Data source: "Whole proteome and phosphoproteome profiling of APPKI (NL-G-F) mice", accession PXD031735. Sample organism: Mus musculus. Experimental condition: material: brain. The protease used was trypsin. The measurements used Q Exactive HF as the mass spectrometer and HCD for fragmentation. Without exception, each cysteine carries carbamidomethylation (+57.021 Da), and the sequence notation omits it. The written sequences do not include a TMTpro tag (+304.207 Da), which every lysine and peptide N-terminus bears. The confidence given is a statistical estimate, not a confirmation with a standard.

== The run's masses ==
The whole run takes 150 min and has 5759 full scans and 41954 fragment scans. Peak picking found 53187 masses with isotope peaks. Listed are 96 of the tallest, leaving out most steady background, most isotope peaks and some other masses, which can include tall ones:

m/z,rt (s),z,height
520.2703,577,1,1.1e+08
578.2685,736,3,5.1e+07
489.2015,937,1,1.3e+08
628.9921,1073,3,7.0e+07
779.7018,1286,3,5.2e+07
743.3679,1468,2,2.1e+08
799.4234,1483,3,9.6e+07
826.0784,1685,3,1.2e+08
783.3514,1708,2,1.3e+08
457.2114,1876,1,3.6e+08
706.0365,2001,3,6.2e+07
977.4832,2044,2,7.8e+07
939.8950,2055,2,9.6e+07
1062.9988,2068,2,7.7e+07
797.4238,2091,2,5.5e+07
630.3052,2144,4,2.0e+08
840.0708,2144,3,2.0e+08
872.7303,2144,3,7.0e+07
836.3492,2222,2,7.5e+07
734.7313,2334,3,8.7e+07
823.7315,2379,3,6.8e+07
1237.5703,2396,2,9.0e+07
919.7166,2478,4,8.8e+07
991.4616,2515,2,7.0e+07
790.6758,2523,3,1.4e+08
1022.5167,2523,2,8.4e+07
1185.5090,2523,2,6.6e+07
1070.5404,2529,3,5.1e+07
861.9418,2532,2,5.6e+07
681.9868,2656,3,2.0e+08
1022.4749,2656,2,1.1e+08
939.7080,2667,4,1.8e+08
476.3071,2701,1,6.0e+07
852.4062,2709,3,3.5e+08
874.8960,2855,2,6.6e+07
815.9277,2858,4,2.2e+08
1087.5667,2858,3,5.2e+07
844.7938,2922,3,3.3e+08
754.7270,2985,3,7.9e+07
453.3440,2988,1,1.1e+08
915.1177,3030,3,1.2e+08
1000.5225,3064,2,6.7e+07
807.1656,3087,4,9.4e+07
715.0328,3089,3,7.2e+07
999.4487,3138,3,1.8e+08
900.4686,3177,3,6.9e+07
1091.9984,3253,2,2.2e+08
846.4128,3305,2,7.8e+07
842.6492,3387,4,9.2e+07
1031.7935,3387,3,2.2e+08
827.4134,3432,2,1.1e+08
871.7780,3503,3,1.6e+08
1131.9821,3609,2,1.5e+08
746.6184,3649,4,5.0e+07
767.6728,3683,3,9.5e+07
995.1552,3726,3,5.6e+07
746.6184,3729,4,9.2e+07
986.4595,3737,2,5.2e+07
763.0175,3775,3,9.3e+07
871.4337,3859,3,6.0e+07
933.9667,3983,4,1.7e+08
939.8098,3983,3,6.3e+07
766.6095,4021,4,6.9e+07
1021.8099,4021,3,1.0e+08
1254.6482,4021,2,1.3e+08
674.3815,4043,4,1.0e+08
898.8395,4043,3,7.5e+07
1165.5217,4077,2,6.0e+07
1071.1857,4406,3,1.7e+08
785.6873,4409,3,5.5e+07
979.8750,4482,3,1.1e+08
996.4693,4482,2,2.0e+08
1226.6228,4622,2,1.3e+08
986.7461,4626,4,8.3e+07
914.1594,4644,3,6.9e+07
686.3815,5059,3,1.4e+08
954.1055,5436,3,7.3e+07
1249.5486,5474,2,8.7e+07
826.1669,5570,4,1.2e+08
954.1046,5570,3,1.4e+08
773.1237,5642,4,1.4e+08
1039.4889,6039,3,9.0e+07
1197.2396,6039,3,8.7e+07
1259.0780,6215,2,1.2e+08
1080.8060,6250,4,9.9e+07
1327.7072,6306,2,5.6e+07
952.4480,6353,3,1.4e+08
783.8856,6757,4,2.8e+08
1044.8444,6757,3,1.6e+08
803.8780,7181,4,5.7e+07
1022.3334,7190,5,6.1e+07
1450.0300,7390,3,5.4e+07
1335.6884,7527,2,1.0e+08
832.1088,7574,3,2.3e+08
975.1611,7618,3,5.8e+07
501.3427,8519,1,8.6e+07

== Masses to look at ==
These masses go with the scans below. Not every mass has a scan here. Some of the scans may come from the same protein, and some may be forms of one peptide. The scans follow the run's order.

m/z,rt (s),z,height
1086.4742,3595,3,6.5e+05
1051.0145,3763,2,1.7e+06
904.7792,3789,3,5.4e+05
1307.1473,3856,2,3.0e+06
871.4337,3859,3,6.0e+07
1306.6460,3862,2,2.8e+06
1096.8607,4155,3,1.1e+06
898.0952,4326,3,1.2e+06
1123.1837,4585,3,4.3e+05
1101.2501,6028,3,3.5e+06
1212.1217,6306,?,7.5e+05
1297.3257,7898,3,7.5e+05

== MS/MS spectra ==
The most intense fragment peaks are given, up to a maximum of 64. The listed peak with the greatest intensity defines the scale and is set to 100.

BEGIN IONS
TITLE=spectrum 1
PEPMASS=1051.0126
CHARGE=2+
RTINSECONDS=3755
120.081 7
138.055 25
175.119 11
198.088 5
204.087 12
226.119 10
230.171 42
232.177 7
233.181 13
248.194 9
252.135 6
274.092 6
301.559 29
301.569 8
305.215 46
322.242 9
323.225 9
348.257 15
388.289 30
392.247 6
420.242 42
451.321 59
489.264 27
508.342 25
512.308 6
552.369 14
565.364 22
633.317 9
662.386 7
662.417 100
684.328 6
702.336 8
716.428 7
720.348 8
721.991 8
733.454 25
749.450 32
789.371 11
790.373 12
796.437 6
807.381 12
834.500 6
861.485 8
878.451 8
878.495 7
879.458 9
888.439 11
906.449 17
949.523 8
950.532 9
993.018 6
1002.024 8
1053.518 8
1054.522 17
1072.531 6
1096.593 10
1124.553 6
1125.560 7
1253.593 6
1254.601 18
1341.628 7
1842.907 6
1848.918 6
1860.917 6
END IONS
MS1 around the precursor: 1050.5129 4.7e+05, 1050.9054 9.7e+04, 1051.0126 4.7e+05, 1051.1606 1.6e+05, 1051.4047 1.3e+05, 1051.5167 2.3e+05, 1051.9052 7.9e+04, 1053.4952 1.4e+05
Candidate: DS[Phospho]GSSSVFAESPGGK isolated at M+1, uncertain, 40%; alternatively DSGS[Phospho]SSVFAESPGGK isolated at M+1, outside chance, 30%; alternatively DSGSS[Phospho]SVFAESPGGK isolated at M+1, outside chance, 20%; alternatively DSGSSS[Phospho]VFAESPGGK isolated at M+1, outside chance, 10%
The fragments leave the site open.
From: SRC kinase signaling inhibitor 1 (Srcin1, Q9QWI6)
Fragment ions for the leading candidate:
| m/z | ion |
|---|---|
| 451.32 | y(1) |
| 508.34 | y(2) |
| 565.36 | y(3) |
| 662.42 | y(4) |
| 749.45 | y(5) |
| 878.50 | y(6) |
| 949.52 | y(7) |
| 1096.59 | y(8) |
| 420.24 | b(1) |
| 489.26 | b(2)-H3PO4 |
| 633.32 | b(4)-H3PO4 |
| 720.35 | b(5)-H3PO4 |
| 807.38 | b(6)-H3PO4 |
| 906.45 | b(7)-H3PO4 |
| 1053.52 | b(8)-H3PO4 |
| 1124.55 | b(9)-H3PO4 |
| 1253.59 | b(10)-H3PO4 |
| 392.25 | a(1) |
| 120.08 | immonium F |
| 305.22 | whole tag |
| 950.53 | y(7) iso1 |
| 1054.52 | b(8)-H3PO4 iso1 |
| 1125.56 | b(9)-H3PO4 iso1 |
| 1254.60 | b(10)-H3PO4 iso1 |

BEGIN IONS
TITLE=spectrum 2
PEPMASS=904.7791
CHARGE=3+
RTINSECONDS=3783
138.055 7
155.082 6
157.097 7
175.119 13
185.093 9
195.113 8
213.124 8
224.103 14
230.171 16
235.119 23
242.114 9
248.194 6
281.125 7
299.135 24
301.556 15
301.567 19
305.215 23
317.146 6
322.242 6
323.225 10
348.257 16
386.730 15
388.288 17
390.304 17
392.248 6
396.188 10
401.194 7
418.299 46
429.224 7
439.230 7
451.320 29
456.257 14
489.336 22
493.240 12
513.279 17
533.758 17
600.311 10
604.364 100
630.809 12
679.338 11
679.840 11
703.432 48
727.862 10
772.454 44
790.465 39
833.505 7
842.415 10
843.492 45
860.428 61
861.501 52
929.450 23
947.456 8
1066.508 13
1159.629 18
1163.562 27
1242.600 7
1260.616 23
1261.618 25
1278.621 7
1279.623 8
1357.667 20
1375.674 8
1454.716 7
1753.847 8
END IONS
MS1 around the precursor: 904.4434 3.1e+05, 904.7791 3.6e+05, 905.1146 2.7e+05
Candidate: LADVSAPSGGPPPPHS[Phospho]PYSGPPSR isolated at M+1, secure, 99%
From: SRC kinase signaling inhibitor 1 (Srcin1, Q9QWI6)
Fragment ions:
| m/z | ion |
|---|---|
| 175.12 | y(1) |
| 456.26 | y(4) |
| 513.28 | y(5) |
| 600.31 | y(6) |
| 860.43 | y(8) |
| 418.30 | b(1) |
| 489.34 | b(2) |
| 604.36 | b(3) |
| 703.43 | b(4) |
| 790.47 | b(5) |
| 861.50 | b(6) |
| 1159.63 | b(10) |
| 439.23 | y(4)-NH3 |
| 842.42 | y(8)-H2O |
| 929.45 | y(9)-H3PO4 |
| 1066.51 | y(10)-H3PO4 |
| 533.76 | y(10)-H3PO4 2+ |
| 1163.56 | y(11)-H3PO4 |
| 1260.62 | y(12)-H3PO4 |
| 630.81 | y(12)-H3PO4 2+ |
| 1357.67 | y(13)-H3PO4 |
| 679.34 | y(13)-H3PO4 2+ |
| 1454.72 | y(14)-H3PO4 |
| 727.86 | y(14)-H3PO4 2+ |
| 772.45 | b(5)-H2O |
| 843.49 | b(6)-H2O |
| 390.30 | a(1) |
| 833.51 | a(6) |
| 155.08 | GP internal |
| 157.10 | PS-CO internal |
| 185.09 | PS internal |
| 195.11 | PP internal |
| 224.10 | PSG-H2O internal |
| 235.12 | PH internal |
| 242.11 | PSG internal |
| 299.14 | PSGG internal |
| 396.19 | PSGGP internal |
| 429.22 | PPPH internal |
| 493.24 | PSGGPP internal |
| 305.22 | whole tag |
| 679.84 | y(13)-H3PO4 2+ iso1 |
| 1261.62 | y(12)-H3PO4 iso1 |

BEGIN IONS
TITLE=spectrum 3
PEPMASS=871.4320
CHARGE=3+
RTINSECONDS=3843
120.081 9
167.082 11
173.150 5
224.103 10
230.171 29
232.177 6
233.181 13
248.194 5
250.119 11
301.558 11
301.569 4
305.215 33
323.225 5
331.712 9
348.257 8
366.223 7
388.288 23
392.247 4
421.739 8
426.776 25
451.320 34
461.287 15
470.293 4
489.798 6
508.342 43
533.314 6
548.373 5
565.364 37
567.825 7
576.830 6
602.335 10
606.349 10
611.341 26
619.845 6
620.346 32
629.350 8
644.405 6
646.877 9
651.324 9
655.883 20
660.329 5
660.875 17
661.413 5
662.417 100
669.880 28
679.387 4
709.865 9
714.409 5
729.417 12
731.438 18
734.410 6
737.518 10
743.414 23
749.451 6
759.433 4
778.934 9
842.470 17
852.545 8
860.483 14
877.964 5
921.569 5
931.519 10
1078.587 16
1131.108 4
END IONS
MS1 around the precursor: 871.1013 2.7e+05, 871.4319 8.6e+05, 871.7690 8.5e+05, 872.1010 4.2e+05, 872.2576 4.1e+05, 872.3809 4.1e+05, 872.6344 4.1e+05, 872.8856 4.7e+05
Candidate: KDS[Phospho]GSSSVFAES[Phospho]PGGK, probable, 95%
From: SRC kinase signaling inhibitor 1 (Srcin1, Q9QWI6)
Fragment ions:
| m/z | ion |
|---|---|
| 451.32 | y(1) |
| 508.34 | y(2) |
| 565.36 | y(3) |
| 662.42 | y(4) |
| 331.71 | y(4) 2+ |
| 737.52 | b(1) |
| 852.55 | b(2) |
| 426.78 | b(2) 2+ |
| 644.41 | y(4)-H2O |
| 731.44 | y(5)-H3PO4 |
| 366.22 | y(5)-H3PO4 2+ |
| 860.48 | y(6)-H3PO4 |
| 931.52 | y(7)-H3PO4 |
| 1078.59 | y(8)-H3PO4 |
| 921.57 | b(3)-H3PO4 |
| 461.29 | b(3)-H3PO4 2+ |
| 489.80 | b(4)-H3PO4 2+ |
| 533.31 | b(5)-H3PO4 2+ |
| 576.83 | b(6)-H3PO4 2+ |
| 620.35 | b(7)-H3PO4 2+ |
| 660.33 | b(7)-H2O 2+ |
| 669.88 | b(8)-H3PO4 2+ |
| 709.87 | b(8)-H2O 2+ |
| 743.41 | b(9)-H3PO4 2+ |
| 778.93 | b(10)-H3PO4 2+ |
| 120.08 | immonium F |
| 305.22 | whole tag |

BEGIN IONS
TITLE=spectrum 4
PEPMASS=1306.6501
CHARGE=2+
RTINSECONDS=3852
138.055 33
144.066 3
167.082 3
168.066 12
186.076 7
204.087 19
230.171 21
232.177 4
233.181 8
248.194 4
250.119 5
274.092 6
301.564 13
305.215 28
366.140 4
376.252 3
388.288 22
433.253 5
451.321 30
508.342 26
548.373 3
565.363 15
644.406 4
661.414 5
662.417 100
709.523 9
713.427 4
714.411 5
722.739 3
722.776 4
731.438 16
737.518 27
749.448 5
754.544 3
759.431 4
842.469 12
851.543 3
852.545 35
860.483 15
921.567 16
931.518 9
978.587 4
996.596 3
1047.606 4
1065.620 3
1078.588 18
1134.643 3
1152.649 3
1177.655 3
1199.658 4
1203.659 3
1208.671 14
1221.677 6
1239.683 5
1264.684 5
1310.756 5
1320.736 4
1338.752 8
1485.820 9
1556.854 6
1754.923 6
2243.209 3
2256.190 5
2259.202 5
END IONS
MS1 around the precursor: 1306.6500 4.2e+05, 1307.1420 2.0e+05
Candidate: KDSGS[Phospho]SSVFAES[Phospho]PGGK, uncertain, 40%; alternatively KDSGSS[Phospho]SVFAES[Phospho]PGGK, outside chance, 30%; alternatively KDS[Phospho]GSSSVFAES[Phospho]PGGK, outside chance, 25%
The fragments leave the site open.
From: SRC kinase signaling inhibitor 1 (Srcin1, Q9QWI6)
Fragment ions for the leading candidate:
| m/z | ion |
|---|---|
| 451.32 | y(1) |
| 508.34 | y(2) |
| 565.36 | y(3) |
| 662.42 | y(4) |
| 737.52 | b(1) |
| 852.55 | b(2) |
| 996.60 | b(4) |
| 644.41 | y(4)-H2O |
| 731.44 | y(5)-H3PO4 |
| 860.48 | y(6)-H3PO4 |
| 931.52 | y(7)-H3PO4 |
| 1078.59 | y(8)-H3PO4 |
| 1177.66 | y(9)-H3PO4 |
| 1264.68 | y(10)-H3PO4 |
| 921.57 | b(3)-H2O |
| 978.59 | b(4)-H2O |
| 1065.62 | b(5)-H3PO4 |
| 1152.65 | b(6)-H3PO4 |
| 1239.68 | b(7)-H3PO4 |
| 1338.75 | b(8)-H3PO4 |
| 1485.82 | b(9)-H3PO4 |
| 1556.85 | b(10)-H3PO4 |
| 709.52 | a(1) |
| 305.22 | whole tag |

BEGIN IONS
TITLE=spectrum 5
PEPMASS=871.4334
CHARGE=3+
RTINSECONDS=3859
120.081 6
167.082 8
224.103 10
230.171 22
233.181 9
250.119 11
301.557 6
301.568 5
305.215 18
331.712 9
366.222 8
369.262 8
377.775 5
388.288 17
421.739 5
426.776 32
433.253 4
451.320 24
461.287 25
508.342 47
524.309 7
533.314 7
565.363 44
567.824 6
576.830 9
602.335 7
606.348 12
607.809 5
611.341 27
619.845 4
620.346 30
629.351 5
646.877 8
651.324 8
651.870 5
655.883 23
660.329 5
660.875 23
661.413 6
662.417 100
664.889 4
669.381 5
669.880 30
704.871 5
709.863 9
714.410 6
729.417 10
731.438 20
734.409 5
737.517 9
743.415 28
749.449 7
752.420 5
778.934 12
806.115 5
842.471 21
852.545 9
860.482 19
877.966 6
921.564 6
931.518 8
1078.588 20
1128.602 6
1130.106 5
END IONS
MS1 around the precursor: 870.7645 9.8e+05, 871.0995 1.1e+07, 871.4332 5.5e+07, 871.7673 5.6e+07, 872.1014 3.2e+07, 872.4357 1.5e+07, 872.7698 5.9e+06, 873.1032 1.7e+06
The same precursor as scan 3 and at about the same time. Recurring here: scan 3's b(1), b(2), b(2) 2+, y(1), y(2), y(3), y(4) and y(4) 2+.
Candidate: KDS[Phospho]GSSSVFAES[Phospho]PGGK, probable, 95%
From: SRC kinase signaling inhibitor 1 (Srcin1, Q9QWI6)
Fragment ions:
| m/z | ion |
|---|---|
| 451.32 | y(1) |
| 508.34 | y(2) |
| 565.36 | y(3) |
| 662.42 | y(4) |
| 331.71 | y(4) 2+ |
| 737.52 | b(1) |
| 369.26 | b(1) 2+ |
| 852.55 | b(2) |
| 426.78 | b(2) 2+ |
| 731.44 | y(5)-H3PO4 |
| 366.22 | y(5)-H3PO4 2+ |
| 860.48 | y(6)-H3PO4 |
| 931.52 | y(7)-H3PO4 |
| 1078.59 | y(8)-H3PO4 |
| 921.56 | b(3)-H3PO4 |
| 461.29 | b(3)-H3PO4 2+ |
| 533.31 | b(5)-H3PO4 2+ |
| 576.83 | b(6)-H3PO4 2+ |
| 620.35 | b(7)-H3PO4 2+ |
| 660.33 | b(7)-H2O 2+ |
| 669.88 | b(8)-H3PO4 2+ |
| 709.86 | b(8)-H2O 2+ |
| 743.42 | b(9)-H3PO4 2+ |
| 778.93 | b(10)-H3PO4 2+ |
| 120.08 | immonium F |
| 305.22 | whole tag |

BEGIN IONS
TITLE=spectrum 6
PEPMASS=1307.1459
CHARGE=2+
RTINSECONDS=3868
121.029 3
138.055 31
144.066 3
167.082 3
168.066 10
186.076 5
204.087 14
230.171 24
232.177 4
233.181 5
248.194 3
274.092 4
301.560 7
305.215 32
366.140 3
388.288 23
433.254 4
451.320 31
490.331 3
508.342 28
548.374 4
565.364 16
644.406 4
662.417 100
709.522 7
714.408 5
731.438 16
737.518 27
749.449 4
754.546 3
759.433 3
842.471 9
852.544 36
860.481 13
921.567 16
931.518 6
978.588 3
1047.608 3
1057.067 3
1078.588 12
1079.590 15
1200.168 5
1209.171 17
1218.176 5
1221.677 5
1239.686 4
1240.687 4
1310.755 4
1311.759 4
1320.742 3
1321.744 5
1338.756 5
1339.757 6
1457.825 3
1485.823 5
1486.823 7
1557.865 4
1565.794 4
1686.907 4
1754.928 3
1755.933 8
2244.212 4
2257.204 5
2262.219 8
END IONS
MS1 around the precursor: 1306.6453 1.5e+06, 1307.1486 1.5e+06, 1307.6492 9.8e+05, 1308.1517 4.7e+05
Candidate: KDS[Phospho]GSSSVFAES[Phospho]PGGK isolated at M+1, uncertain, 45%; alternatively KDSGS[Phospho]SSVFAES[Phospho]PGGK isolated at M+1, outside chance, 20%; alternatively KDSGSS[Phospho]SVFAES[Phospho]PGGK isolated at M+1, outside chance, 20%; alternatively KDSGSSS[Phospho]VFAES[Phospho]PGGK isolated at M+1, outside chance, 15%
The fragments leave the site open.
From: SRC kinase signaling inhibitor 1 (Srcin1, Q9QWI6)
Fragment ions for the leading candidate:
| m/z | ion |
|---|---|
| 451.32 | y(1) |
| 508.34 | y(2) |
| 565.36 | y(3) |
| 662.42 | y(4) |
| 737.52 | b(1) |
| 852.54 | b(2) |
| 490.33 | y(2)-H2O |
| 644.41 | y(4)-H2O |
| 731.44 | y(5)-H3PO4 |
| 860.48 | y(6)-H3PO4 |
| 931.52 | y(7)-H3PO4 |
| 1078.59 | y(8)-H3PO4 |
| 921.57 | b(3)-H3PO4 |
| 978.59 | b(4)-H3PO4 |
| 1239.69 | b(7)-H3PO4 |
| 1338.76 | b(8)-H3PO4 |
| 1485.82 | b(9)-H3PO4 |
| 1565.79 | b(9)-H2O |
| 709.52 | a(1) |
| 305.22 | whole tag |
| 1079.59 | y(8)-H3PO4 iso1 |
| 1240.69 | b(7)-H3PO4 iso1 |
| 1339.76 | b(8)-H3PO4 iso1 |
| 1486.82 | b(9)-H3PO4 iso1 |

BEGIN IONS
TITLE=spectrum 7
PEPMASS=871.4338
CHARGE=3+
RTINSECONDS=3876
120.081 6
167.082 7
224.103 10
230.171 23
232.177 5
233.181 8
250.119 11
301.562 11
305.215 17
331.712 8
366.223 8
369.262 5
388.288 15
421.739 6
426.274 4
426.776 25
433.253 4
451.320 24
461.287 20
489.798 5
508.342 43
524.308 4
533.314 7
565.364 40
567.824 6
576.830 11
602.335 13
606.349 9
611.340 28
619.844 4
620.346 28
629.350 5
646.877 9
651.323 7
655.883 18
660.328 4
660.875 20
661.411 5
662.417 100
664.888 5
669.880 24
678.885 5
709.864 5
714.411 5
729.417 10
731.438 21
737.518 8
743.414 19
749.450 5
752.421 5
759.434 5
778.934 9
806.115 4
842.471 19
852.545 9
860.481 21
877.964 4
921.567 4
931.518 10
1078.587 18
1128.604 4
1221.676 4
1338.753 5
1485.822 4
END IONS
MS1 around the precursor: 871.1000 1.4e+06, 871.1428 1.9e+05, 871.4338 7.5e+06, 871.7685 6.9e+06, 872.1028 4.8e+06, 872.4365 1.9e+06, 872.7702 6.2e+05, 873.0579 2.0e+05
Same precursor as scan 5 and at about the same time. Recurring here: that scan's b(1) 2+, b(2), b(2) 2+, y(1), y(2), y(3), y(4) and y(4) 2+.
Candidate: KDS[Phospho]GSSSVFAES[Phospho]PGGK, secure, 99%
From: SRC kinase signaling inhibitor 1 (Srcin1, Q9QWI6)
Fragment ions:
| m/z | ion |
|---|---|
| 451.32 | y(1) |
| 508.34 | y(2) |
| 565.36 | y(3) |
| 662.42 | y(4) |
| 331.71 | y(4) 2+ |
| 737.52 | b(1) |
| 369.26 | b(1) 2+ |
| 852.55 | b(2) |
| 426.78 | b(2) 2+ |
| 731.44 | y(5)-H3PO4 |
| 366.22 | y(5)-H3PO4 2+ |
| 860.48 | y(6)-H3PO4 |
| 931.52 | y(7)-H3PO4 |
| 1078.59 | y(8)-H3PO4 |
| 921.57 | b(3)-H3PO4 |
| 461.29 | b(3)-H3PO4 2+ |
| 489.80 | b(4)-H3PO4 2+ |
| 533.31 | b(5)-H3PO4 2+ |
| 576.83 | b(6)-H3PO4 2+ |
| 620.35 | b(7)-H3PO4 2+ |
| 660.33 | b(7)-H2O 2+ |
| 1338.75 | b(8)-H3PO4 |
| 669.88 | b(8)-H3PO4 2+ |
| 709.86 | b(8)-H2O 2+ |
| 1485.82 | b(9)-H3PO4 |
| 743.41 | b(9)-H3PO4 2+ |
| 778.93 | b(10)-H3PO4 2+ |
| 120.08 | immonium F |
| 305.22 | whole tag |

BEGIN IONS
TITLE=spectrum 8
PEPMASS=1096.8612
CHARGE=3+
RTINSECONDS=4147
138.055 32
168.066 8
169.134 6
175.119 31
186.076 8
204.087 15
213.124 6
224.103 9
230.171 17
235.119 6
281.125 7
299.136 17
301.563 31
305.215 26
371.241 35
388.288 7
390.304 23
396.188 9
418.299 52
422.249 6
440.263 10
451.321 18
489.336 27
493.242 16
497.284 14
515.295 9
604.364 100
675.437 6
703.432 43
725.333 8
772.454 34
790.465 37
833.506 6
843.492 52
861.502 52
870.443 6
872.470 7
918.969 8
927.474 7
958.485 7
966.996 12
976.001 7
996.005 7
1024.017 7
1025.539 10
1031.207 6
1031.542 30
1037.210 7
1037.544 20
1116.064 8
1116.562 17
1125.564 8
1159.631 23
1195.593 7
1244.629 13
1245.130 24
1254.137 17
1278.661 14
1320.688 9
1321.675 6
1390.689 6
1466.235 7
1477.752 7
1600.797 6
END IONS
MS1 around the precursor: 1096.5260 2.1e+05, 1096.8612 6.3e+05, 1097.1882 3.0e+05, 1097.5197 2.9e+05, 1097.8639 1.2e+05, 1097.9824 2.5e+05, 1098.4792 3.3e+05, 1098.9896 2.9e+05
Candidate: LADVSAPSGGPPPPHS[Phospho]PYSGPPSRGS[Phospho]PVR isolated at M+1, outside chance, 30%; alternatively LADVSAPS[Phospho]GGPPPPHSPYSGPPSRGS[Phospho]PVR isolated at M+1, outside chance, 25%; alternatively LADVSAPSGGPPPPHSPYS[Phospho]GPPSRGS[Phospho]PVR isolated at M+1, outside chance, 10%; alternatively LADVSAPSGGPPPPHSPYSGPPS[Phospho]RGS[Phospho]PVR isolated at M+1, outside chance, 10%
The fragments leave the site open.
From: SRC kinase signaling inhibitor 1 (Srcin1, Q9QWI6), if the peptide is right
Fragment ions for the leading candidate:
| m/z | ion |
|---|---|
| 175.12 | y(1) |
| 371.24 | y(3) |
| 418.30 | b(1) |
| 489.34 | b(2) |
| 604.36 | b(3) |
| 703.43 | b(4) |
| 790.47 | b(5) |
| 861.50 | b(6) |
| 1159.63 | b(10) |
| 440.26 | y(4)-H3PO4 |
| 497.28 | y(5)-H3PO4 |
| 772.45 | b(5)-H2O |
| 843.49 | b(6)-H2O |
| 390.30 | a(1) |
| 675.44 | a(4) |
| 833.51 | a(6) |
| 235.12 | PH internal |
| 299.14 | PSGG internal |
| 396.19 | PSGGP internal |
| 493.24 | PSGGPP internal |
| 305.22 | whole tag |

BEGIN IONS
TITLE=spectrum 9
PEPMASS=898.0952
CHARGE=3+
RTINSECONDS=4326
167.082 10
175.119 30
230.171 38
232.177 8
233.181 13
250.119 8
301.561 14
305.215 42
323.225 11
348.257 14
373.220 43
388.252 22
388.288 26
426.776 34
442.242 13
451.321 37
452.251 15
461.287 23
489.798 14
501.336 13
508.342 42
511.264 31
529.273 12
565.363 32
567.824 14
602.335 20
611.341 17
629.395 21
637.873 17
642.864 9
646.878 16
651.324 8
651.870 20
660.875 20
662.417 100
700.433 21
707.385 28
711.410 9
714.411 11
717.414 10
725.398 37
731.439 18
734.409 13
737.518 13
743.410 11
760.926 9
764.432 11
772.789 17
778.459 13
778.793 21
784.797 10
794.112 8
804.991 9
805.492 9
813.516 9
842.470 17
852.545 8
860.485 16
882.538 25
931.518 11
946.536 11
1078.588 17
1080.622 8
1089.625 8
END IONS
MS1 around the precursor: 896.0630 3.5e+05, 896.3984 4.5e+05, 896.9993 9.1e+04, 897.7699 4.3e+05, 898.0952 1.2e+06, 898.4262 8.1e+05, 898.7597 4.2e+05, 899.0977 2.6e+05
Candidate: KDS[Phospho]GSSS[Phospho]VFAES[Phospho]PGGK, outside chance, 20%; alternatively KDS[Phospho]GSS[Phospho]SVFAES[Phospho]PGGK, outside chance, 15%; alternatively KDS[Phospho]GS[Phospho]SSVFAES[Phospho]PGGK, outside chance, 10%
The fragments leave the site open.
From: SRC kinase signaling inhibitor 1 (Srcin1, Q9QWI6), if the peptide is right
Fragment ions for the leading candidate:
| m/z | ion |
|---|---|
| 451.32 | y(1) |
| 508.34 | y(2) |
| 565.36 | y(3) |
| 662.42 | y(4) |
| 737.52 | b(1) |
| 852.55 | b(2) |
| 426.78 | b(2) 2+ |
| 731.44 | y(5)-H3PO4 |
| 860.49 | y(6)-H3PO4 |
| 931.52 | y(7)-H3PO4 |
| 1078.59 | y(8)-H3PO4 |
| 461.29 | b(3)-H3PO4 2+ |
| 489.80 | b(4)-H3PO4 2+ |
| 305.22 | whole tag |

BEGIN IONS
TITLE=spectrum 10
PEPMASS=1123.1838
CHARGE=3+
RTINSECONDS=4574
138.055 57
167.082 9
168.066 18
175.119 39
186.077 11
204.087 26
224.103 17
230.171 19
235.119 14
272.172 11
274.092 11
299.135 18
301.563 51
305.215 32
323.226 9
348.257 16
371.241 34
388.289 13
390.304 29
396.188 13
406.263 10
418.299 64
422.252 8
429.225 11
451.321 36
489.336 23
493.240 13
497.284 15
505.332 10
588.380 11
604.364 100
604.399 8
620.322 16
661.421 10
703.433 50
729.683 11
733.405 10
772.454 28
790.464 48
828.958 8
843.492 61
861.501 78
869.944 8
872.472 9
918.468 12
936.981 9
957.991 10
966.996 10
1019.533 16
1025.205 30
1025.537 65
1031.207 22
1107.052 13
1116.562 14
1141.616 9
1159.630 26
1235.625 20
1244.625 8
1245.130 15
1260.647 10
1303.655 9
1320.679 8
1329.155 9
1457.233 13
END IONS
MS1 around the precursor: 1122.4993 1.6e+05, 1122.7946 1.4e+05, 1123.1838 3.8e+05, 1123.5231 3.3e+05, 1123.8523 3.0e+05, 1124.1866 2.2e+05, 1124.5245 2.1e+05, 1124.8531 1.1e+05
Candidate: LADVSAPSGGPPPPHS[Phospho]PYS[Phospho]GPPSRGS[Phospho]PVR, outside chance, 25%; alternatively LADVSAPSGGPPPPHS[Phospho]PYSGPPS[Phospho]RGS[Phospho]PVR, outside chance, 20%; alternatively LADVSAPSGGPPPPHS[Phospho]PY[Phospho]SGPPSRGS[Phospho]PVR, outside chance, 15%; alternatively LADVSAPSGGPPPPHSPYS[Phospho]GPPS[Phospho]RGS[Phospho]PVR, outside chance, 5%
The fragments leave the site open.
From: SRC kinase signaling inhibitor 1 (Srcin1, Q9QWI6), if the peptide is right
Fragment ions for the leading candidate:
| m/z | ion |
|---|---|
| 175.12 | y(1) |
| 371.24 | y(3) |
| 418.30 | b(1) |
| 489.34 | b(2) |
| 604.36 | b(3) |
| 703.43 | b(4) |
| 790.46 | b(5) |
| 861.50 | b(6) |
| 1159.63 | b(10) |
| 497.28 | y(5)-H3PO4 |
| 772.45 | b(5)-H2O |
| 843.49 | b(6)-H2O |
| 1141.62 | b(10)-H2O |
| 390.30 | a(1) |
| 235.12 | PH internal |
| 299.14 | PSGG internal |
| 396.19 | PSGGP internal |
| 429.23 | PPPH internal |
| 493.24 | PSGGPP internal |
| 305.22 | whole tag |

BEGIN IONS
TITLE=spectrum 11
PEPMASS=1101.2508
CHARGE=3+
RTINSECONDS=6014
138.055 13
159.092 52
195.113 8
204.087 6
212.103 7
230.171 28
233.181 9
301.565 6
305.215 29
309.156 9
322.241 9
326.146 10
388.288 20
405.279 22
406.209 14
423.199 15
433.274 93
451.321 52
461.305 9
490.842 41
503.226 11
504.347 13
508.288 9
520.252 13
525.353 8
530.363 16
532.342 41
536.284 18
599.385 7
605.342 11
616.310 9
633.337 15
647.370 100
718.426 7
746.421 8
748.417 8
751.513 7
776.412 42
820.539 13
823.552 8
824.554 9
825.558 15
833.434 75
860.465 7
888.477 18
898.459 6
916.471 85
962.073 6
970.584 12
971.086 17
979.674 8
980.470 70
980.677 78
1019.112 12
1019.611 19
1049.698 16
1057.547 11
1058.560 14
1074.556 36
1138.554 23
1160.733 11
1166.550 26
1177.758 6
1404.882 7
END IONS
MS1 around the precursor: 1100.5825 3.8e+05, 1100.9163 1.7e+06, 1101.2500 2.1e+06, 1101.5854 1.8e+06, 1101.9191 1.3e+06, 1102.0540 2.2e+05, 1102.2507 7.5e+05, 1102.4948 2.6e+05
Candidate: QVDEGM[Oxidation]WPPPNNLLNQS[Phospho]PKK isolated at M+1, secure, 98%
From: SRC kinase signaling inhibitor 1 (Srcin1, Q9QWI6)
Fragment ions:
| m/z | ion |
|---|---|
| 451.32 | y(1) |
| 980.68 | y(3) |
| 490.84 | y(3) 2+ |
| 433.27 | b(1) |
| 532.34 | b(2) |
| 647.37 | b(3) |
| 776.41 | b(4) |
| 833.43 | b(5) |
| 980.47 | b(6) |
| 1166.55 | b(7) |
| 1049.70 | y(4)-H3PO4 |
| 525.35 | y(4)-H3PO4 2+ |
| 1177.76 | y(5)-H3PO4 |
| 1404.88 | y(7)-H3PO4 |
| 970.58 | y(12)-H3PO4 2+ |
| 1019.11 | y(13)-H3PO4 2+ |
| 916.47 | b(6)-CH4SO |
| 405.28 | a(1) |
| 504.35 | a(2) |
| 748.42 | a(4) |
| 1138.55 | a(7) |
| 195.11 | PP internal |
| 212.10 | PN internal |
| 309.16 | PPN internal |
| 326.15 | PNN internal |
| 406.21 | PPPN internal |
| 423.20 | PPNN internal |
| 520.25 | PPPNN internal |
| 530.36 | PK internal |
| 536.28 | PPNNL internal |
| 633.34 | PPPNNL internal |
| 159.09 | immonium W |
| 305.22 | whole tag |
| 971.09 | y(12)-H3PO4 2+ iso1 |
| 1019.61 | y(13)-H3PO4 2+ iso1 |

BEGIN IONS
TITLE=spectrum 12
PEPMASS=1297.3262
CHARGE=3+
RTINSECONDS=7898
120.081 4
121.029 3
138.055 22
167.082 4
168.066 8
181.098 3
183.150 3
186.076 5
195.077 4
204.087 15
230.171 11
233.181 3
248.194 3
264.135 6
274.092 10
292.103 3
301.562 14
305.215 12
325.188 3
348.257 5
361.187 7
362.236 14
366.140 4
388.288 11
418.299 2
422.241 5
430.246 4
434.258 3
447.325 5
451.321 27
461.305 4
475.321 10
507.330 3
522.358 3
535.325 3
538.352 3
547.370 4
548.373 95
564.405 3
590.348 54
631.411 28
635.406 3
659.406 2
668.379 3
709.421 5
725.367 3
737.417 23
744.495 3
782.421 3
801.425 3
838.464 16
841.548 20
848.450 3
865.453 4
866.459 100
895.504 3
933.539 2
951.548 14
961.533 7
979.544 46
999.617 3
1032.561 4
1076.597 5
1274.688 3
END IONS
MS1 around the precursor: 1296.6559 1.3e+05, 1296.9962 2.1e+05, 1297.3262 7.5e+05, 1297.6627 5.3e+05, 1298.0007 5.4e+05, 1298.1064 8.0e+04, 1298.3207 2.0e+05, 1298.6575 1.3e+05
Candidate: GLDFEIPPPS[Phospho]PPLNLHELSGPAEGTPLT[Phospho]PK isolated at M+1, uncertain, 60%; alternatively GLDFEIPPPSPPLNLHELS[Phospho]GPAEGTPLT[Phospho]PK isolated at M+1, outside chance, 20%; alternatively GLDFEIPPPSPPLN[Deamidated]LHELSGPAEGT[Phospho]PLT[Phospho]PK, outside chance, 5%
From: SRC kinase signaling inhibitor 1 (Srcin1, Q9QWI6)
Fragment ions for the leading candidate:
| m/z | ion |
|---|---|
| 451.32 | y(1) |
| 548.37 | y(2) |
| 362.24 | b(1) |
| 475.32 | b(2) |
| 590.35 | b(3) |
| 737.42 | b(4) |
| 866.46 | b(5) |
| 979.54 | b(6) |
| 1076.60 | b(7) |
| 631.41 | y(3)-H3PO4 |
| 744.50 | y(4)-H3PO4 |
| 841.55 | y(5)-H3PO4 |
| 999.62 | y(7)-H3PO4 |
| 848.45 | b(5)-H2O |
| 961.53 | b(6)-H2O |
| 447.33 | a(2) |
| 709.42 | a(4) |
| 838.46 | a(5) |
| 951.55 | a(6) |
| 325.19 | PLN internal |
| 422.24 | PPLN internal |
| 535.33 | PPLNL internal |
| 120.08 | immonium F |
| 305.22 | whole tag |

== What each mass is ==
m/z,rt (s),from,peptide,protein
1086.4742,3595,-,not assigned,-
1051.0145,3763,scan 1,DS[Phospho]GSSSVFAESPGGK isolated at M+1 (site uncertain),Srcin1
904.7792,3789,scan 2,LADVSAPSGGPPPPHS[Phospho]PYSGPPSR isolated at M+1,Srcin1
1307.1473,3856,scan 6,KDS[Phospho]GSSSVFAES[Phospho]PGGK isolated at M+1 (site uncertain),Srcin1
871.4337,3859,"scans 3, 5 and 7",KDS[Phospho]GSSSVFAES[Phospho]PGGK,Srcin1
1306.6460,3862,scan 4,KDSGS[Phospho]SSVFAES[Phospho]PGGK (site uncertain),Srcin1
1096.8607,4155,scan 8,LADVSAPSGGPPPPHS[Phospho]PYSGPPSRGS[Phospho]PVR isolated at M+1 (only a guess),"Srcin1, if the peptide is right"
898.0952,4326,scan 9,KDS[Phospho]GSSS[Phospho]VFAES[Phospho]PGGK (only a guess),"Srcin1, if the peptide is right"
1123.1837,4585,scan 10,LADVSAPSGGPPPPHS[Phospho]PYS[Phospho]GPPSRGS[Phospho]PVR (only a guess),"Srcin1, if the peptide is right"
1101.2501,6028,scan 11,QVDEGM[Oxidation]WPPPNNLLNQS[Phospho]PKK isolated at M+1,Srcin1
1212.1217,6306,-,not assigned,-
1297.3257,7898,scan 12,GLDFEIPPPS[Phospho]PPLNLHELSGPAEGTPLT[Phospho]PK isolated at M+1 (modification uncertain),Srcin1

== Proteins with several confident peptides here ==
- Scans 1, 2, 3, 4, 5, 6, 7, 11 and 12: 5 peptides of SRC kinase signaling inhibitor 1 (Srcin1, Q9QWI6). These scans cover residues 544-567, 577-592, 895-914 and 924-953 of its 1250 residues. Scans 8, 9 and 10 may belong here too.